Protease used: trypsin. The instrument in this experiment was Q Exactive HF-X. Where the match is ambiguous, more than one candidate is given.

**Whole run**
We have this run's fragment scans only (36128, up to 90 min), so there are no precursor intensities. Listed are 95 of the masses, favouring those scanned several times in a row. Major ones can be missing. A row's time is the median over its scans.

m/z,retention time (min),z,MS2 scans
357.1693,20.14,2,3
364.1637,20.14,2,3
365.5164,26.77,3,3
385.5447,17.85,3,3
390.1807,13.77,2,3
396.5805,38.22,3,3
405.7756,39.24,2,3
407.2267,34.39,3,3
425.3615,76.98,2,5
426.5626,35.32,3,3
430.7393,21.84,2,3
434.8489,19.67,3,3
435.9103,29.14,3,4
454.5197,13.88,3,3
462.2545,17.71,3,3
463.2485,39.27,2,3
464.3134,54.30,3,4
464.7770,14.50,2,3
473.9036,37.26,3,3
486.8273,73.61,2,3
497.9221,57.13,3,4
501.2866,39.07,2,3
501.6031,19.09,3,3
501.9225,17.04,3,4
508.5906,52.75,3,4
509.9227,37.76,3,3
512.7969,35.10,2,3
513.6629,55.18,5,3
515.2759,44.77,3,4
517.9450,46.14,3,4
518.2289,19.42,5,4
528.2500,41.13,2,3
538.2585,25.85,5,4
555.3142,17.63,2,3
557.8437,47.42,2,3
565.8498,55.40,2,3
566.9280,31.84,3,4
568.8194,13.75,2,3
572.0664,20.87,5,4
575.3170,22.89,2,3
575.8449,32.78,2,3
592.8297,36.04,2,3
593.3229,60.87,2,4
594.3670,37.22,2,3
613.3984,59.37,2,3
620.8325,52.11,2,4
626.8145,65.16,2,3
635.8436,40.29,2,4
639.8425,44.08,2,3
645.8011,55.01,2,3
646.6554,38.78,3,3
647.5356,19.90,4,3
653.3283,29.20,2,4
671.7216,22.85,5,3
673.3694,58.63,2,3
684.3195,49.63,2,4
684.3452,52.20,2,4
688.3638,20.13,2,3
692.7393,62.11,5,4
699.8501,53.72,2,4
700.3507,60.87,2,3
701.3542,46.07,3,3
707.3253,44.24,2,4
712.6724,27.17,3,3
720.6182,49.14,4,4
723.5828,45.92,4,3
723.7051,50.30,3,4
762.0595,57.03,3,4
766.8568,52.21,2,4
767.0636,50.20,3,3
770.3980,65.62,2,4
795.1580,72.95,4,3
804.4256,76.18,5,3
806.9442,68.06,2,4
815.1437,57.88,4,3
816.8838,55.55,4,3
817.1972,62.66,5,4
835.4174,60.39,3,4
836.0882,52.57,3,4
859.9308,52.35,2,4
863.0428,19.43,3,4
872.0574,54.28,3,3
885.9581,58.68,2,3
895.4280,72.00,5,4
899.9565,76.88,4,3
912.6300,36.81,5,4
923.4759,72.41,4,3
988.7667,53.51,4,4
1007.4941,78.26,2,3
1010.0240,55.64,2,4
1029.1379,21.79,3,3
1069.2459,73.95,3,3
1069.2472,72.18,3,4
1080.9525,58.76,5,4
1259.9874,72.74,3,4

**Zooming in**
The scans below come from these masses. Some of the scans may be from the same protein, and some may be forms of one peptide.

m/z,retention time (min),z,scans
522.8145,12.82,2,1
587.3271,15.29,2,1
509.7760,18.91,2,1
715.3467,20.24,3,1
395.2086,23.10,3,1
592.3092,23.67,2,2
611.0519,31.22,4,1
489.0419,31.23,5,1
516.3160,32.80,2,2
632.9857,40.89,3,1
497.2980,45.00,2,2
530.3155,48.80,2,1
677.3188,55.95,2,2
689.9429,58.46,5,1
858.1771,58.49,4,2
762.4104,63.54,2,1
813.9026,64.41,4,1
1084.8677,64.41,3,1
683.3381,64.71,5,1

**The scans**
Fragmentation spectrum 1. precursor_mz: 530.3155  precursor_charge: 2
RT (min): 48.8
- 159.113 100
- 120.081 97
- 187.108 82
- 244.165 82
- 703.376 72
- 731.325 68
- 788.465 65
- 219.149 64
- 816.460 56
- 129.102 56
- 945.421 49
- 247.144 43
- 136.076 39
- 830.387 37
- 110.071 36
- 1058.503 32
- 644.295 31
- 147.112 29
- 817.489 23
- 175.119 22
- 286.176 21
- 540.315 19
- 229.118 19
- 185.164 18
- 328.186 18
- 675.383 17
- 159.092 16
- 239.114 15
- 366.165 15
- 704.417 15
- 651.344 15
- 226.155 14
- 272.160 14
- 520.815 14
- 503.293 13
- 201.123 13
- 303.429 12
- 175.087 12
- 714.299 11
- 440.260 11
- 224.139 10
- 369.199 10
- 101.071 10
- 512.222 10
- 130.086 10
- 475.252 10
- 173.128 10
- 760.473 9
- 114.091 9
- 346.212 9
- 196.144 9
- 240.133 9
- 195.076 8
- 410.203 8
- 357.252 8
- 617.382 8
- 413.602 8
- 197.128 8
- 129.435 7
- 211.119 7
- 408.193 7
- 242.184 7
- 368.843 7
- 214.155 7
Explained peaks: y1-18 129.102 | y1-17 130.086 | imm. Y 136.076 | y1 147.112 | y2-18 226.155 | y2 244.165 | y3 357.252 | b3-17 410.203 | y4-17 503.293 | b4 540.315 | a5 675.383 | b5 703.376 | a6 788.465 | b6 816.460
Match: [Formyl]-RLELYLPK [70%] / another sequence or form [30%]

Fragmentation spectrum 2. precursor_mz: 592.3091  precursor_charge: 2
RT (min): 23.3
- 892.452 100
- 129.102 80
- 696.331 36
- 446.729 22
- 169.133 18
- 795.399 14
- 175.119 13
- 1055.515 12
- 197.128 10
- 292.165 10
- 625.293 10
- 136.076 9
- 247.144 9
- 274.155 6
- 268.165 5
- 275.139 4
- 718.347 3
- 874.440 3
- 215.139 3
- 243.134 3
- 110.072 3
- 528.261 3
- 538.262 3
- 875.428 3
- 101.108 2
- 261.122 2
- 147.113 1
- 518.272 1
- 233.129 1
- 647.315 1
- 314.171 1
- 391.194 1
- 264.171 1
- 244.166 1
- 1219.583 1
Explained peaks: a1 101.108 | imm. Y 136.076 | int PV-28 169.133 | y1 175.119 | int PV 197.128 | int YP-28 233.129 | int YP 261.122 | a2 264.171 | int PVA 268.165 | b2-18 274.155 | b2-17 275.139 | b2 292.165 | y3 391.194 | y8^2 446.729 | y9^2 528.261 | y4 538.262 | y5 625.293 | y6 696.331 | y7 795.399 | y8-18 874.440 | y8-17 875.428 | y8 892.452 | y9 1055.515
Match: KYPVASFTDR [99%]
Probable second peptide in the scan: LEALKEGGGSLAEYHAK, charge 3, m/z 591.65; its peaks: y1 147.113 | b2 243.134 | b3 314.171 | y4 518.272 | y5 647.315 | y6 718.347

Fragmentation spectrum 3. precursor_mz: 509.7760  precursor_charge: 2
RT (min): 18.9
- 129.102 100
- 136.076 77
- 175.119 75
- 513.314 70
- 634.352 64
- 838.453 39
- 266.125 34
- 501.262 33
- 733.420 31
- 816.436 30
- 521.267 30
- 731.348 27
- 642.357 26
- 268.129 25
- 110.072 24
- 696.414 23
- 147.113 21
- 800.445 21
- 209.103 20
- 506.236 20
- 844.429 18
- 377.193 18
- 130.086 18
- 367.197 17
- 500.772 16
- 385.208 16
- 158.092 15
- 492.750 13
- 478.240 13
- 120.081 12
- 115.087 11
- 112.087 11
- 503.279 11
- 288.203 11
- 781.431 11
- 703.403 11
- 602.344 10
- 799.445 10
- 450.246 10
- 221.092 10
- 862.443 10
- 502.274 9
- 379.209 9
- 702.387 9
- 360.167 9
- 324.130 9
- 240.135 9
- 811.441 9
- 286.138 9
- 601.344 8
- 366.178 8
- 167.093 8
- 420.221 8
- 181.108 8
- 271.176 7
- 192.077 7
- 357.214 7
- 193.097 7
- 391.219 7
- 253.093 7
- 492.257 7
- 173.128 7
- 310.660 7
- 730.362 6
Explained peaks: imm. R-17 112.087 | imm. Y 136.076 | y1-17 158.092 | y1 175.119 | a2 193.097 | b2 221.092 | y2-17 271.176 | y2 288.203 | b3-17 360.167 | b6^2 366.178 | b3 377.193 | y6-17^2 391.219 | a4 478.240 | precursor-18^2 500.772 | precursor-17^2 501.262 | b4 506.236 | y4 513.314 | y5 642.357 | b6 731.348 | y6-17 781.431 | a7 816.436 | y7-17 838.453 | b7 844.429
Match: YGREPQLR [95%]

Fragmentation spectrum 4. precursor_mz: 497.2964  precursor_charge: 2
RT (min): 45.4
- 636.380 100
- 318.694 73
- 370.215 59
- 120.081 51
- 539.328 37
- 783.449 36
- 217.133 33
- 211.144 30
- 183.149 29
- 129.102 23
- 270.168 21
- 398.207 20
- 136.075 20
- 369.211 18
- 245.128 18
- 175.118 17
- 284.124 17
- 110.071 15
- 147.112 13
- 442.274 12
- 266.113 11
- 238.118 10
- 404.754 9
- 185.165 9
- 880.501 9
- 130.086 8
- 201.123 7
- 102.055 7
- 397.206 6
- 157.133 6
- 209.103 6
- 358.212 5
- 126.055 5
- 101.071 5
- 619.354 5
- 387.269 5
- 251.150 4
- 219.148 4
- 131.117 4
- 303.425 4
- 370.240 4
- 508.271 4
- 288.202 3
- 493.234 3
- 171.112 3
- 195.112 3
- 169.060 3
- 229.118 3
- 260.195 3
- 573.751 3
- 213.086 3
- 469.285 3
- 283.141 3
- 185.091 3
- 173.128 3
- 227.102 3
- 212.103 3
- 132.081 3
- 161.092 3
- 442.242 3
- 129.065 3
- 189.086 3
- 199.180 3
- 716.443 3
Explained peaks: imm. F 120.081 | int GL 171.112 | y1 175.118 | a2 183.149 | int PP 195.112 | b2 211.144 | int PF-28 217.133 | int PF 245.128 | y5^2 270.168 | y2 288.202 | y6^2 318.694 | b3 358.212 | y4 442.274 | y5 539.328 | y6-17 619.354 | y6 636.380 | y7 783.449 | y8 880.501
Match: LPFPPPGLR [99%]

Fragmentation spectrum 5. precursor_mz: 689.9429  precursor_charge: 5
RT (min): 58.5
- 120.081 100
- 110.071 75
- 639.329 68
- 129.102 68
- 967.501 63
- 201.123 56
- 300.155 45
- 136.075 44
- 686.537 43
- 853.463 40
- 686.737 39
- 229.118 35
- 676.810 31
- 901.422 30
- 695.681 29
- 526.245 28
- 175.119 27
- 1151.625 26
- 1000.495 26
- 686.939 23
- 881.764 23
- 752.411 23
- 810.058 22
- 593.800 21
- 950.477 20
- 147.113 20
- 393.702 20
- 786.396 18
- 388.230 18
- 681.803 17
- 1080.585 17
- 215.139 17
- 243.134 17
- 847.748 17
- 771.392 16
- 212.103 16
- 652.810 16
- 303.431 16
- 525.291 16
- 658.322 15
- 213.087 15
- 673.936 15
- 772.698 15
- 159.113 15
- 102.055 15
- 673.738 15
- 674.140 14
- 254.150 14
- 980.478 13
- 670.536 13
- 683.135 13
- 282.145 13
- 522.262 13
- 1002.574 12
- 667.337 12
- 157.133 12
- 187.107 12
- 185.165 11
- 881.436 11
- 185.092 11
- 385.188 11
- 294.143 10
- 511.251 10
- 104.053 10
Explained peaks: imm. E 102.055 | imm. M 104.053 | imm. H 110.071 | imm. F 120.081 | int SV-28 159.113 | y1 175.119 | int SV 187.107 | int TV 201.123 | b2-18 212.103 | b2-17 213.087 | int TI 215.139 | int VE 229.118 | int VEA-18 282.145 | int VEA 300.155 | y6-17^2 385.188 | y3 388.230 | y6^2 393.702 | b5-18 511.251 | y4 525.291 | y10^2 593.800 | y5 639.329 | y11-18^2 658.322 | y11^2 667.337 | precursor-17^5 686.537 | precursor-17^5+i 686.737 | precursor-17^5+2i 686.939 | y17^3 695.681 | y6 786.396 | y20^3 810.058 | y21^3 847.748 | y22^3 881.436 | y22^3+i 881.764 | y7 901.422 | y8 1000.495
Match: QTVEAM[Oxidation]KTILDDLRTEDHFSVVDFNHNVR [90%]

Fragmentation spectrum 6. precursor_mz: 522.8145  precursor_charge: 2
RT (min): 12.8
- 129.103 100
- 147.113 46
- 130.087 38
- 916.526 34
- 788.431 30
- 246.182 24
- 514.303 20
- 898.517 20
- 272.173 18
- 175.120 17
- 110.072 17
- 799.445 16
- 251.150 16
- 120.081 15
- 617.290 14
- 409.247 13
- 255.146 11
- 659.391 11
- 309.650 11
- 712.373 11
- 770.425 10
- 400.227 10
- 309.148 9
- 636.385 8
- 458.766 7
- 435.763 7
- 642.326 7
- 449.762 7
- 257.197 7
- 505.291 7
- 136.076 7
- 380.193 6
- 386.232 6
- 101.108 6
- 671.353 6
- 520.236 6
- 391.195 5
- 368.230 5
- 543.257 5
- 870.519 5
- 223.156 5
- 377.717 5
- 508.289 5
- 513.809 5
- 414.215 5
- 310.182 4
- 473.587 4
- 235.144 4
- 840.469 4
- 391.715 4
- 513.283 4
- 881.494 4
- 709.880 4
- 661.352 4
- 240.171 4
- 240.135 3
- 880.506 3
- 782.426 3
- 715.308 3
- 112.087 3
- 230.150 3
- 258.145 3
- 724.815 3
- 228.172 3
Explained peaks: a1 101.108 | imm. H 110.072 | y1-18 129.103 | y1-17 130.087 | imm. Y 136.076 | y1 147.113 | int HL-28 223.156 | y2-18 228.172 | int KE-28 230.150 | int KE-18 240.135 | b2-17 240.171 | y2 246.182 | int HL 251.150 | b2 257.197 | int KE 258.145 | b5-17^2 310.182 | b3-18 368.230 | int EHL 380.193 | b6-17^2 391.715 | b6^2 400.227 | y3 409.247 | int HLY 414.215 | b7^2 449.762 | y7^2 458.766 | b4-18 505.291 | int KEHL 508.289 | int HLYV 513.283 | precursor-18^2 513.809 | precursor-17^2 514.303 | int EHLY 543.257 | b5 636.385 | y5 659.391 | y6-18 770.425 | b6-17 782.426 | y6 788.431 | b6 799.445 | a7 870.519 | b7-18 880.506 | b7-17 881.494 | b7 898.517 | y7 916.526
Match: KKEHLYVK [99%]

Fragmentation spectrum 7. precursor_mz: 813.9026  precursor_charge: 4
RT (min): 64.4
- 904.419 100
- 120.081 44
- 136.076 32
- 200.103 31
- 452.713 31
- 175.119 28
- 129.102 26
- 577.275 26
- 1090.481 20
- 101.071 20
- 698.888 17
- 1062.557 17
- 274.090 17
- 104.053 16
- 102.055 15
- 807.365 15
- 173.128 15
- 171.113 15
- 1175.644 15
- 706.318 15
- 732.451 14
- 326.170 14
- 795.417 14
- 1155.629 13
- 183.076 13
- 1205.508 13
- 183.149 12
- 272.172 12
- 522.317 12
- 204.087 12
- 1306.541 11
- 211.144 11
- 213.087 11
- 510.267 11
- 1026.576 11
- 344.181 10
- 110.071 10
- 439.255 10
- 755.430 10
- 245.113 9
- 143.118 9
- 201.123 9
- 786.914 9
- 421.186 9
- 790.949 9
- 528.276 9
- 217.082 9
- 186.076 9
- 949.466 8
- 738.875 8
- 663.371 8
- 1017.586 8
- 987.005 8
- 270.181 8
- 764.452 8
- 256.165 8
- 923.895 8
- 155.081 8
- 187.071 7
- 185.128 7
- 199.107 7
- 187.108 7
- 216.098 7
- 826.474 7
Explained peaks: imm. Q 101.071 | imm. E 102.055 | imm. M 104.053 | imm. H 110.071 | int PT-28 171.113 | int SL-28 173.128 | y1 175.119 | b2-17 183.076 | int LP-28 183.149 | int GE 187.071 | int PT 199.107 | b2 200.103 | int SL 201.123 | int LP 211.144 | int QS 216.098 | int TD 217.082 | y3 421.186 | y8^2 452.713 | b5-18 510.267 | b5 528.276 | y5 577.275 | y6 706.318 | b14^2 738.875 | b15^2 795.417 | y7 807.365 | y8 904.419 | y10 1090.481 | y11 1205.508
Match: AQQSLPELSNHASILIMLTDGEPTEGVMDR [90%]

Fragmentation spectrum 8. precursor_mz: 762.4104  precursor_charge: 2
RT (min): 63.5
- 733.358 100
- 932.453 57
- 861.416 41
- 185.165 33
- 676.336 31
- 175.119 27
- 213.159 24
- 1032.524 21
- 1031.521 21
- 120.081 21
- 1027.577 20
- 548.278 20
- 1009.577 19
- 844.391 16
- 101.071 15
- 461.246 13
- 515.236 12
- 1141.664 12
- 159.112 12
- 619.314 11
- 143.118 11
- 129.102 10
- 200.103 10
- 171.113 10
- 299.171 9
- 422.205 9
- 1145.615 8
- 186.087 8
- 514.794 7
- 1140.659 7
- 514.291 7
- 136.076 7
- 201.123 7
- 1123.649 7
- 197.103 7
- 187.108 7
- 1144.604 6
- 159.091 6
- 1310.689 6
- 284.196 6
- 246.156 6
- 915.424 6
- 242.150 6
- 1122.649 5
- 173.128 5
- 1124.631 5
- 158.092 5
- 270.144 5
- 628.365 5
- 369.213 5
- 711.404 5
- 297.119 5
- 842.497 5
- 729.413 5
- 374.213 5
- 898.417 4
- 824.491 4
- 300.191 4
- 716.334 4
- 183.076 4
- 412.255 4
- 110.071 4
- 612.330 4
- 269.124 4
Explained peaks: imm. Q 101.071 | imm. F 120.081 | imm. Y 136.076 | y1-17 158.092 | imm. W 159.091 | y1 175.119 | b2-17 197.103 | b4 515.236 | y8 1009.577 | y10 1310.689
Match: GRWDGYLFQLLR [90%]
Probable second peptide in the scan: VLSSLQTIQGLLVAQGGASSQAR, charge 3, m/z 762.10; its peaks: b2 213.159 | y2 246.156 | b3 300.191 | y3 374.213 | y4 461.246 | y5 548.278 | y6 619.314 | b6 628.365 | y7 676.336 | b7 729.413 | y8 733.358 | b8 842.497 | y9 861.416 | y10 932.453 | b10 1027.577 | y11 1031.521 | b11 1140.659 | y12 1144.604

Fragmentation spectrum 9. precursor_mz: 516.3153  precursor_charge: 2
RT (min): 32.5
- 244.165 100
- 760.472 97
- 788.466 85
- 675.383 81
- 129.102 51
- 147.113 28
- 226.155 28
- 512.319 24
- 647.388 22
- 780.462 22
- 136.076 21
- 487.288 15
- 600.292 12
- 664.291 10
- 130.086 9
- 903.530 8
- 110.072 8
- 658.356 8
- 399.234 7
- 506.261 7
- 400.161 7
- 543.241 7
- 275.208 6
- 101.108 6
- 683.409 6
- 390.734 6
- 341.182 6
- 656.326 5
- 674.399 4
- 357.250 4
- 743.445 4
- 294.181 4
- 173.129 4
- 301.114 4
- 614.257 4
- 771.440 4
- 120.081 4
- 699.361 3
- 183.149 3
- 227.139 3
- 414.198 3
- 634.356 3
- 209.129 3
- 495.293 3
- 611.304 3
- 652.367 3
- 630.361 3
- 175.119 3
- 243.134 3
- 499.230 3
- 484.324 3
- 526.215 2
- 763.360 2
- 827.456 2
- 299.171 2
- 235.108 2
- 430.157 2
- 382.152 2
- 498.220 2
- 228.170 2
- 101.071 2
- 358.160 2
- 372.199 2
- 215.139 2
Explained peaks: imm. K 101.108 | y1-18 129.102 | y1-17 130.086 | imm. Y 136.076 | y1 147.113 | y2-18 226.155 | y2-17 227.139 | y2 244.165 | y3 357.250 | b3 399.234 | a4 484.324 | b4-17 495.293 | b4 512.319 | a5 647.388 | b5-17 658.356 | b5 675.383 | a6 760.472 | b6-17 771.440 | b6 788.466
Match: RLELYLPK [99%]
Probable second peptide in the scan: IEDANLIPPVPDKK, charge 3, m/z 516.96; its peaks: b2 243.134 | y2 275.208 | b3 358.160 | y4 487.288 | b5 543.241 | b6 656.326 | y6 683.409 | y7 780.462

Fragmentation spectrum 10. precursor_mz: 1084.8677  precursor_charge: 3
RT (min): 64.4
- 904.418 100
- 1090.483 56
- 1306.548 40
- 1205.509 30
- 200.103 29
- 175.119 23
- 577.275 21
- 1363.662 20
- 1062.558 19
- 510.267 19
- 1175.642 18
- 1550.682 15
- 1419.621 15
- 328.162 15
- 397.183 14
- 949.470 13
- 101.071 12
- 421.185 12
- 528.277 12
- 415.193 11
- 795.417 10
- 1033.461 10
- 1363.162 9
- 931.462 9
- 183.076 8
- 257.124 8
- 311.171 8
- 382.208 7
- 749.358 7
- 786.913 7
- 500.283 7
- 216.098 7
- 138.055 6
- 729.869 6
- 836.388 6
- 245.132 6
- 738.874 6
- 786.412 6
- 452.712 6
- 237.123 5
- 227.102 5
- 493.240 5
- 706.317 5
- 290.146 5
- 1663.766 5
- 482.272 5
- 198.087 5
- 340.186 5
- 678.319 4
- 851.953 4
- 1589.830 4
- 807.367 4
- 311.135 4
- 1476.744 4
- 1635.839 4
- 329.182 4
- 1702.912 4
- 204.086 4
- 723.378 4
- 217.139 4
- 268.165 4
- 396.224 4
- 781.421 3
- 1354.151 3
Same neutral mass as scan 7, in a different charge state and at about the same time. Recurring here: that scan's y3, y5, y6, y7, y8, y8^2, y10 and y11.
Explained peaks: imm. Q 101.071 | y1 175.119 | b2-17 183.076 | int QS-18 198.087 | b2 200.103 | int QS 216.098 | int IM-28 217.139 | int PE 227.102 | int IM 245.132 | int QQ 257.124 | y2 290.146 | b3-17 311.135 | int QSL-18 311.171 | b3 328.162 | int QSL 329.182 | int LPE 340.186 | b4-18 397.183 | b4 415.193 | y3 421.185 | y8^2 452.712 | a5 500.283 | b5-18 510.267 | b5 528.277 | y5 577.275 | int PELSNH 678.319 | y6 706.317 | b14-18^2 729.869 | b14^2 738.874 | b15-18^2 786.412 | b15-18^2+i 786.913 | b15^2 795.417 | y7 807.367 | b16^2 851.953 | y8 904.418 | y9 1033.461 | y10 1090.483 | y11 1205.509 | y12 1306.548 | y25-18^2 1354.151 | y25^2 1363.162 | b13 1363.662 | b14 1476.744 | y14 1550.682 | b15 1589.830 | y15 1663.766 | b16 1702.912
Match: AQQSLPELSNHASILIMLTDGEPTEGVMDR [99%]

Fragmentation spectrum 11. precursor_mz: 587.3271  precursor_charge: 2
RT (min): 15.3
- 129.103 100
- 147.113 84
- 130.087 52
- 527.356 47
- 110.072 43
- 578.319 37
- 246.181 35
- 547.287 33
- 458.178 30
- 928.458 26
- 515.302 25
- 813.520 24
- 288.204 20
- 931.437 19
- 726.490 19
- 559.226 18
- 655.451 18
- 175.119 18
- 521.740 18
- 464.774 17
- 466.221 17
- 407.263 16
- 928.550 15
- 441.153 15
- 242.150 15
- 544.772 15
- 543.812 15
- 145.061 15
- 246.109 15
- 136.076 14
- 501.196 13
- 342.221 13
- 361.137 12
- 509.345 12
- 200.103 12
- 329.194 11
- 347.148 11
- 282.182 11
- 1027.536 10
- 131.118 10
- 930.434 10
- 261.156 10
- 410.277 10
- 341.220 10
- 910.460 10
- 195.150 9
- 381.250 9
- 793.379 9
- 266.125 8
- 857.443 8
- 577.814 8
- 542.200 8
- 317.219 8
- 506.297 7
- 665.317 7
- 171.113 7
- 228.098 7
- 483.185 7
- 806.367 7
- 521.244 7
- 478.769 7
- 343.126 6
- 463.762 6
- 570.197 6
Explained peaks: y1-18 129.103 | y1-17 130.087 | b2 145.061 | y1 147.113 | int AV 171.113 | b3-18 228.098 | b3 246.109 | y2 246.181 | int PLA 282.182 | y3 317.219 | b4-18 343.126 | b4 361.137 | int PLAV 381.250 | y8^2 407.263 | int AKPL 410.277 | y9^2 464.774 | b6-18 501.196 | y10-18^2 506.297 | y10^2 515.302 | y5 527.356 | y11^2 543.812 | precursor-18^2 578.319 | y6 655.451 | y7 726.490 | y8 813.520 | b9 857.443 | b10-18 910.460 | y9 928.550 | b11 1027.536
Match: SGTDSAKPLAVK [99%]

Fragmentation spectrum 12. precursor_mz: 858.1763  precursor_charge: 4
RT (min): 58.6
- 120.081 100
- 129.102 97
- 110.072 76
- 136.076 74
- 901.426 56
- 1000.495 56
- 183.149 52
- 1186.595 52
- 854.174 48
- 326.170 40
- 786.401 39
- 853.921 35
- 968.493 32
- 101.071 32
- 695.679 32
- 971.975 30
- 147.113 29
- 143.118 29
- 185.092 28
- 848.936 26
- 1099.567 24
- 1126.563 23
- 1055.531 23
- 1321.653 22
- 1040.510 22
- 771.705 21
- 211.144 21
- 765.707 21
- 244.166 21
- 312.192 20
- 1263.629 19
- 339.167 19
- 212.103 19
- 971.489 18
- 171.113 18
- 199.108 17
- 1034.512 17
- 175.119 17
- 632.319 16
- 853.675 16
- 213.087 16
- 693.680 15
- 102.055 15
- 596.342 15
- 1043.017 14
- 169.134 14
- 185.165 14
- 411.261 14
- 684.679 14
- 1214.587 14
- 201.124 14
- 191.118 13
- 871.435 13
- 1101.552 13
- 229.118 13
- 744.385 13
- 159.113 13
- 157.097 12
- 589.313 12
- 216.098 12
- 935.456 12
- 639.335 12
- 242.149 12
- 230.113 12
Against scan 5, this peptide measures about 16.00 Da lighter. Shared peaks include scan 5's y1, y5, y6, y7, y8 and y17^3.
Explained peaks: a1 101.071 | imm. E 102.055 | imm. H 110.072 | imm. F 120.081 | y1 175.119 | int TV 201.124 | b2-18 212.103 | b2-17 213.087 | int VE 229.118 | b2 230.113 | y5 639.335 | y17^3 695.679 | y6 786.401 | precursor-18^4 853.675 | precursor-17^4 853.921 | precursor-17^4+i 854.174 | b8-18 871.435 | y7 901.426 | b17-18^2 971.489 | b17-17^2 971.975 | y8 1000.495 | y26^3 1034.512 | b18-17^2 1040.510 | y17^2 1043.017 | y9 1099.567 | y10 1186.595 | y20^2 1214.587 | y22^2 1321.653
Match: QTVEAMKTILDDLRTEDHFSVVDFNHNVR [90%]

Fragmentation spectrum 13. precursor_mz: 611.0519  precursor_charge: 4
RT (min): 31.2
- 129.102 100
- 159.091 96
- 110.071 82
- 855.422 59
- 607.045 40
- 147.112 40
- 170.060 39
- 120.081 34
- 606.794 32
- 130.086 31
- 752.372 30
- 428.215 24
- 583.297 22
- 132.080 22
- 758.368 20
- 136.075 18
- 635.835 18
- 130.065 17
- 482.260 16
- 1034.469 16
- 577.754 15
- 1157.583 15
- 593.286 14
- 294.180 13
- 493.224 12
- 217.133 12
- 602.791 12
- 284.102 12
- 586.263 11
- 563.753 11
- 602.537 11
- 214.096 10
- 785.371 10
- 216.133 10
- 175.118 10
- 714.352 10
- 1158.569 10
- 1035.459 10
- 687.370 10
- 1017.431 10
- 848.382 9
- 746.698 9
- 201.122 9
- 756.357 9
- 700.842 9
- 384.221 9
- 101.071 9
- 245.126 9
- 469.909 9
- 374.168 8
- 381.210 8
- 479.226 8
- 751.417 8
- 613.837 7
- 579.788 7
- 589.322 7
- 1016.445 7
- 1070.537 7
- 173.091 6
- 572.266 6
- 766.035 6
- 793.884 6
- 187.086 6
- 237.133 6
Explained peaks: imm. H 110.071 | imm. F 120.081 | y1-18 129.102 | y1-17 130.086 | imm. Y 136.075 | y1 147.112 | imm. W 159.091 | int LS 201.122 | int SK 216.133 | int PF-28 217.133 | int PF 245.126 | b2-17 284.102 | y2 294.180 | int PFE 374.168 | y3 381.210 | y7^2 428.215 | y12^3 469.909 | y4 482.260 | b9-17^2 577.754 | b9^2 586.263 | y5-18 593.286 | precursor-17^4 606.794 | precursor-17^4+i 607.045 | y11^2 635.835 | y18^3 714.352 | y19^3 752.372 | y6 758.368 | b13-17^2 785.371 | b13^2 793.884 | y7 855.422 | b8-18 1016.445 | b8-17 1017.431 | b8 1034.469 | y9 1070.537 | y10 1157.583
Match: WNYRPESTHLSSKPFETSFK [99%]

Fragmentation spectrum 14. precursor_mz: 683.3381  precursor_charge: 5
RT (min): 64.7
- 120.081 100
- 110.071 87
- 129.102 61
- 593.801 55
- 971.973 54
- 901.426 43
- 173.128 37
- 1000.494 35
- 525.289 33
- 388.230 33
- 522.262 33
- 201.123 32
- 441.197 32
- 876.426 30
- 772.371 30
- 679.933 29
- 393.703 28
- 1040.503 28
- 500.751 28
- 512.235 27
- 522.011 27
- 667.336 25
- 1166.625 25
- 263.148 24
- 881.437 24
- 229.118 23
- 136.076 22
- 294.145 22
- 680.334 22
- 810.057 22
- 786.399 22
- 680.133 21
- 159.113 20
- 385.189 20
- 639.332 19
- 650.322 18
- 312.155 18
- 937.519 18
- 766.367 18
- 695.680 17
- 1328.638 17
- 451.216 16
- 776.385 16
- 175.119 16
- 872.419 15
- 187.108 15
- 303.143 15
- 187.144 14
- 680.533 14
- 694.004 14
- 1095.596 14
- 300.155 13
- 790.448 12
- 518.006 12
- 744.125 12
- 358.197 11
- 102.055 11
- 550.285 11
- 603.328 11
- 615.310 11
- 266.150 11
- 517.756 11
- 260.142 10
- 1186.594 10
Relative to scan 12, this peptide measures about 17.02 Da lighter. The peaks in common include that scan's y1, y5, y6, y7, y8, y10 and y17^3.
Explained peaks: imm. E 102.055 | imm. H 110.071 | imm. F 120.081 | int SV-28 159.113 | int TV-28 173.128 | y1 175.119 | int SV 187.108 | int TV 201.123 | int VE 229.118 | int MK 260.142 | y4^2 263.148 | b3-18 294.145 | int VEA 300.155 | b3 312.155 | y6-17^2 385.189 | y3 388.230 | y6^2 393.703 | b4 441.197 | y7^2 451.216 | y8^2 500.751 | b5 512.235 | y4 525.289 | y9^2 550.285 | y10^2 593.801 | y5 639.332 | y11^2 667.336 | precursor-17^5 679.933 | precursor-17^5+i 680.133 | precursor-17^5+2i 680.334 | precursor-17^5+3i 680.533 | b18^3 694.004 | y17^3 695.680 | y19^3 772.371 | y6 786.399 | y20^3 810.057 | b8 872.419 | b23^3 876.426 | y22^3 881.437 | y7 901.426 | b17^2 971.973 | y8 1000.494 | b18^2 1040.503 | y10 1186.594 | b12 1328.638
Match: [Gln->pyro-Glu]-QTVEAMKTILDDLRTEDHFSVVDFNHNVR [99%]

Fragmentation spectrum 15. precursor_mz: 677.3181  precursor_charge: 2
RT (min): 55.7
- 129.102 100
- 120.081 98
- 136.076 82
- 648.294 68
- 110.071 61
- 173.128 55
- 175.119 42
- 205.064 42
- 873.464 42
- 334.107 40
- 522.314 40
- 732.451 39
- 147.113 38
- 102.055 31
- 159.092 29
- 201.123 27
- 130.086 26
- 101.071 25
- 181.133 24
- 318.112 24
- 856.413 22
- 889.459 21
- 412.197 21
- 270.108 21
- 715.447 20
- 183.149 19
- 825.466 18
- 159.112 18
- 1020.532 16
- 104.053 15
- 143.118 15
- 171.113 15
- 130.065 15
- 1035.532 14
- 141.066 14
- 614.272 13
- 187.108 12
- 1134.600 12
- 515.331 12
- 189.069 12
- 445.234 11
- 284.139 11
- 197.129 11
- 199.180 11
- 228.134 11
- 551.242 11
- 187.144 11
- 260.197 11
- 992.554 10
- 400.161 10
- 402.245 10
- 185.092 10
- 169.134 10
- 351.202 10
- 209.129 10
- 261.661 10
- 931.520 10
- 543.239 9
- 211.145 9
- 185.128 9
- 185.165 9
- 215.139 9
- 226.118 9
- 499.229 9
Explained peaks: imm. Q 101.071 | imm. E 102.055 | imm. M 104.053 | imm. F 120.081 | y1-18 129.102 | y1-17 130.086 | b2-64 141.066 | y1 147.113 | imm. W 159.092 | b2 205.064 | y2 260.197 | b3-64 270.108 | b3 334.107 | int PWQ 412.197 | int PWQM 543.239 | int PWQMA 614.272 | y7 873.464 | y8 1020.532
Match: M[Oxidation]GEFPWQMAIK [95%]

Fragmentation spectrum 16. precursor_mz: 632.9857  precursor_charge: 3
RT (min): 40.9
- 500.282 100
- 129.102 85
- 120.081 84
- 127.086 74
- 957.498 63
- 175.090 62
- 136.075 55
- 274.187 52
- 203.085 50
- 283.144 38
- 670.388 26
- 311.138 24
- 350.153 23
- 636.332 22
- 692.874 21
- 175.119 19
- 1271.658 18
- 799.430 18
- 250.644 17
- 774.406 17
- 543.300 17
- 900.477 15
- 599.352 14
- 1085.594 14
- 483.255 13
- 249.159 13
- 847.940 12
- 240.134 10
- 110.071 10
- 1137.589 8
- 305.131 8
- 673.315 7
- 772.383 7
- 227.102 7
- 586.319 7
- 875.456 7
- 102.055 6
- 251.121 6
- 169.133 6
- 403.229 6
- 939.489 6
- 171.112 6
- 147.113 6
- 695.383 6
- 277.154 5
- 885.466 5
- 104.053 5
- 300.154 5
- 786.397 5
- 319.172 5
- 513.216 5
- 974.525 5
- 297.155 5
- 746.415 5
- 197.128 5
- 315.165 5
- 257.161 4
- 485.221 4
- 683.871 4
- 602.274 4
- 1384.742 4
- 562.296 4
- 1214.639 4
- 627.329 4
Explained peaks: imm. E 102.055 | imm. M 104.053 | imm. F 120.081 | imm. Y 136.075 | int VP-28 169.133 | int IG 171.112 | a2 175.090 | y1 175.119 | int VP 197.128 | b2 203.085 | int PE 227.102 | int YI-28 249.159 | y4^2 250.644 | y2-17 257.161 | y2 274.187 | int YI 277.154 | int FY-28 283.144 | int GEK-18 297.155 | int IGE 300.154 | int FY 311.138 | int GEK 315.165 | b3 350.153 | y3 403.229 | y4-17 483.255 | a4 485.221 | y4 500.282 | b4 513.216 | y10^2 543.300 | y5 599.352 | y12-18^2 627.329 | y12^2 636.332 | y6 670.388 | y13-18^2 683.871 | y13^2 692.874 | y14^2 774.406 | y7 799.430 | y15^2 847.940 | y8 900.477 | y9-18 939.489 | y9 957.498 | y10 1085.594 | y11 1214.639 | y12 1271.658 | y13 1384.742
Match: AMFYIGEKGTEAVPEVR [99%]
Probable second peptide in the scan: VKDFATVYVEAIKDSGR, charge 3, m/z 633.34; its peaks: y3 319.172 | y5 562.296 | y7 746.415 | y8 875.456 | y9 974.525 | y10 1137.589

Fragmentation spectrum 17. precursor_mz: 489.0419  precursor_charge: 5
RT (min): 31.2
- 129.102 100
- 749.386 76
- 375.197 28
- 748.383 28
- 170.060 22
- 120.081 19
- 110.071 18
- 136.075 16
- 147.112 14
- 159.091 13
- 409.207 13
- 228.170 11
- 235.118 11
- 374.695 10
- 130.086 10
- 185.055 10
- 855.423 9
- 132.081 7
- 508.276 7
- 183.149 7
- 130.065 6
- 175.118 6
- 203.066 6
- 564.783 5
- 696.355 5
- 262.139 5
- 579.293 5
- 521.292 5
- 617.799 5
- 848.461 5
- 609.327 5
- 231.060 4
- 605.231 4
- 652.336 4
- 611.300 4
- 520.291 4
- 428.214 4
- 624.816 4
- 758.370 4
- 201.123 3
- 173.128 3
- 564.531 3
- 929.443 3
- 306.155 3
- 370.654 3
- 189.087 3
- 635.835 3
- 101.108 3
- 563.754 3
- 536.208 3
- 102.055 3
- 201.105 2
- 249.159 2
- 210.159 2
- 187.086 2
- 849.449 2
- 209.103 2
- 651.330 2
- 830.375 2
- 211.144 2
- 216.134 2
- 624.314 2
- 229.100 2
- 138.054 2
The same neutral mass as scan 13, at another charge and at about the same time. Shared peaks include that scan's y1, y6, y7, y7^2 and y11^2.
Explained peaks: imm. K 101.108 | imm. E 102.055 | imm. H 110.071 | imm. F 120.081 | y1-18 129.102 | y1-17 130.086 | imm. Y 136.075 | y1 147.112 | imm. W 159.091 | y5^2 306.155 | y7^2 428.214 | y10^2 579.293 | y5 611.300 | y11^2 635.835 | y6 758.370 | y7 855.423
Match: WNYRPESTHLSSKPFETSFK [90%]

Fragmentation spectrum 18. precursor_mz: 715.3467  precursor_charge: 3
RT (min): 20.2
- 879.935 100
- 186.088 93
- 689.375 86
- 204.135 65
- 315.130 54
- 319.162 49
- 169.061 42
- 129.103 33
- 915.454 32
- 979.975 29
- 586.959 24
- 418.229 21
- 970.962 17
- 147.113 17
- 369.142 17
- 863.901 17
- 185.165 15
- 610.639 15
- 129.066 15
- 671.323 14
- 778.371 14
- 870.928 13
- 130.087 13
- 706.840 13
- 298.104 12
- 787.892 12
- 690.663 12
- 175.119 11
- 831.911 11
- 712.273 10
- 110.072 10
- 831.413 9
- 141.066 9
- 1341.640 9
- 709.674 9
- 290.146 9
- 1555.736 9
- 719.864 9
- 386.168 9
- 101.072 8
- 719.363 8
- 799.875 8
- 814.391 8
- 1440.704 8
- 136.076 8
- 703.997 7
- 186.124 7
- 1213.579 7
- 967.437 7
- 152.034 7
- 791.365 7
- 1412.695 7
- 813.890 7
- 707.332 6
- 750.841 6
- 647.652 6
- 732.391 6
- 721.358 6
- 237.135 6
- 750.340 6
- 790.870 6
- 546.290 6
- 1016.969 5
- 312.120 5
Explained peaks: imm. Q 101.072 | imm. H 110.072 | y1-18 129.103 | y1-17 130.087 | imm. Y 136.076 | y1 147.113 | b2-17 169.061 | b2 186.088 | y2-18 186.124 | y2 204.135 | b3-17 298.104 | b3 315.130 | y3 319.162 | b4-17 369.142 | b4 386.168 | y4 418.229 | y5 546.290 | y17^3 610.639 | precursor-17^3 709.674 | y13^2 719.363 | y13^2+i 719.864 | y7 732.391 | b14^2 750.340 | b14^2+i 750.841 | y14^2 787.892 | b15-18^2 790.870 | b15-17^2 791.365 | b15^2 799.875 | y15^2 831.413 | y15^2+i 831.911 | b16^2 863.901 | y16-18^2 870.928 | y16^2 879.935 | y17^2 915.454 | y18^2 979.975
Match: GQEAPSHSRPYMASVQVN[Deamidated]GK [99%]

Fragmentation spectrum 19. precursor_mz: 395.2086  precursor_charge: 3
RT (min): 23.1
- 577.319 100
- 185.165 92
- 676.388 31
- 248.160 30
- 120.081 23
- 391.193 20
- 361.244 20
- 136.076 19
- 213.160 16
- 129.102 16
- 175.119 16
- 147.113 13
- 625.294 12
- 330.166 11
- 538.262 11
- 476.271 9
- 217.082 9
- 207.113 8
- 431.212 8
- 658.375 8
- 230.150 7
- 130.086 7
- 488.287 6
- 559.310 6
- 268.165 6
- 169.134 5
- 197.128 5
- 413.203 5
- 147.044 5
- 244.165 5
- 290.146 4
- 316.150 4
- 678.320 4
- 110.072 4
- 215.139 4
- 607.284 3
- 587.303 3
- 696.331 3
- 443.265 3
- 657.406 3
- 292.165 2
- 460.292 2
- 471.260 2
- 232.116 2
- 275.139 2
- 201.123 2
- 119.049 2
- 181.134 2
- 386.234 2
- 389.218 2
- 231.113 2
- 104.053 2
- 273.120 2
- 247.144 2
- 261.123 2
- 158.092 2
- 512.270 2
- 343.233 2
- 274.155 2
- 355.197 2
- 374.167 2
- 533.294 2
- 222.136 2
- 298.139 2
Same neutral mass as scan 2, at another charge and at about the same time. Shared peaks include that scan's b2, y1, y3, y4, y5 and y6.
Explained peaks: imm. F 120.081 | imm. Y 136.076 | y1-17 158.092 | y1 175.119 | y4-17^2 261.123 | int PVA 268.165 | y2-17 273.120 | b2-18 274.155 | b2-17 275.139 | y2 290.146 | b2 292.165 | int PVAS 355.197 | y3-17 374.167 | b3 389.218 | y3 391.193 | a4 460.292 | b4-17 471.260 | b4 488.287 | y4 538.262 | y5-18 607.284 | y5 625.294 | y6-18 678.320 | y6 696.331
Match: KYPVASFTDR [99%]

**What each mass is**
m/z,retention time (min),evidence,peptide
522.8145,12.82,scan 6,KKEHLYVK
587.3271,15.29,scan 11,SGTDSAKPLAVK
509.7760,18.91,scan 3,YGREPQLR
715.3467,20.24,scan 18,GQEAPSHSRPYMASVQVN[Deamidated]GK
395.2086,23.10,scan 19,KYPVASFTDR
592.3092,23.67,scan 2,KYPVASFTDR
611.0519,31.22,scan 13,WNYRPESTHLSSKPFETSFK
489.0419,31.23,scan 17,WNYRPESTHLSSKPFETSFK
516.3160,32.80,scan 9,RLELYLPK
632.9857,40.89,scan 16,AMFYIGEKGTEAVPEVR
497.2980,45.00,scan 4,LPFPPPGLR
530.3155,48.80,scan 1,[Formyl]-RLELYLPK (uncertain)
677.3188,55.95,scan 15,M[Oxidation]GEFPWQMAIK
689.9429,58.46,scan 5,QTVEAM[Oxidation]KTILDDLRTEDHFSVVDFNHNVR
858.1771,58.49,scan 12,QTVEAMKTILDDLRTEDHFSVVDFNHNVR
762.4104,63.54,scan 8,GRWDGYLFQLLR
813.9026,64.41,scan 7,AQQSLPELSNHASILIMLTDGEPTEGVMDR
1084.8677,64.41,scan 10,AQQSLPELSNHASILIMLTDGEPTEGVMDR
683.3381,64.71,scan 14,[Gln->pyro-Glu]-QTVEAMKTILDDLRTEDHFSVVDFNHNVR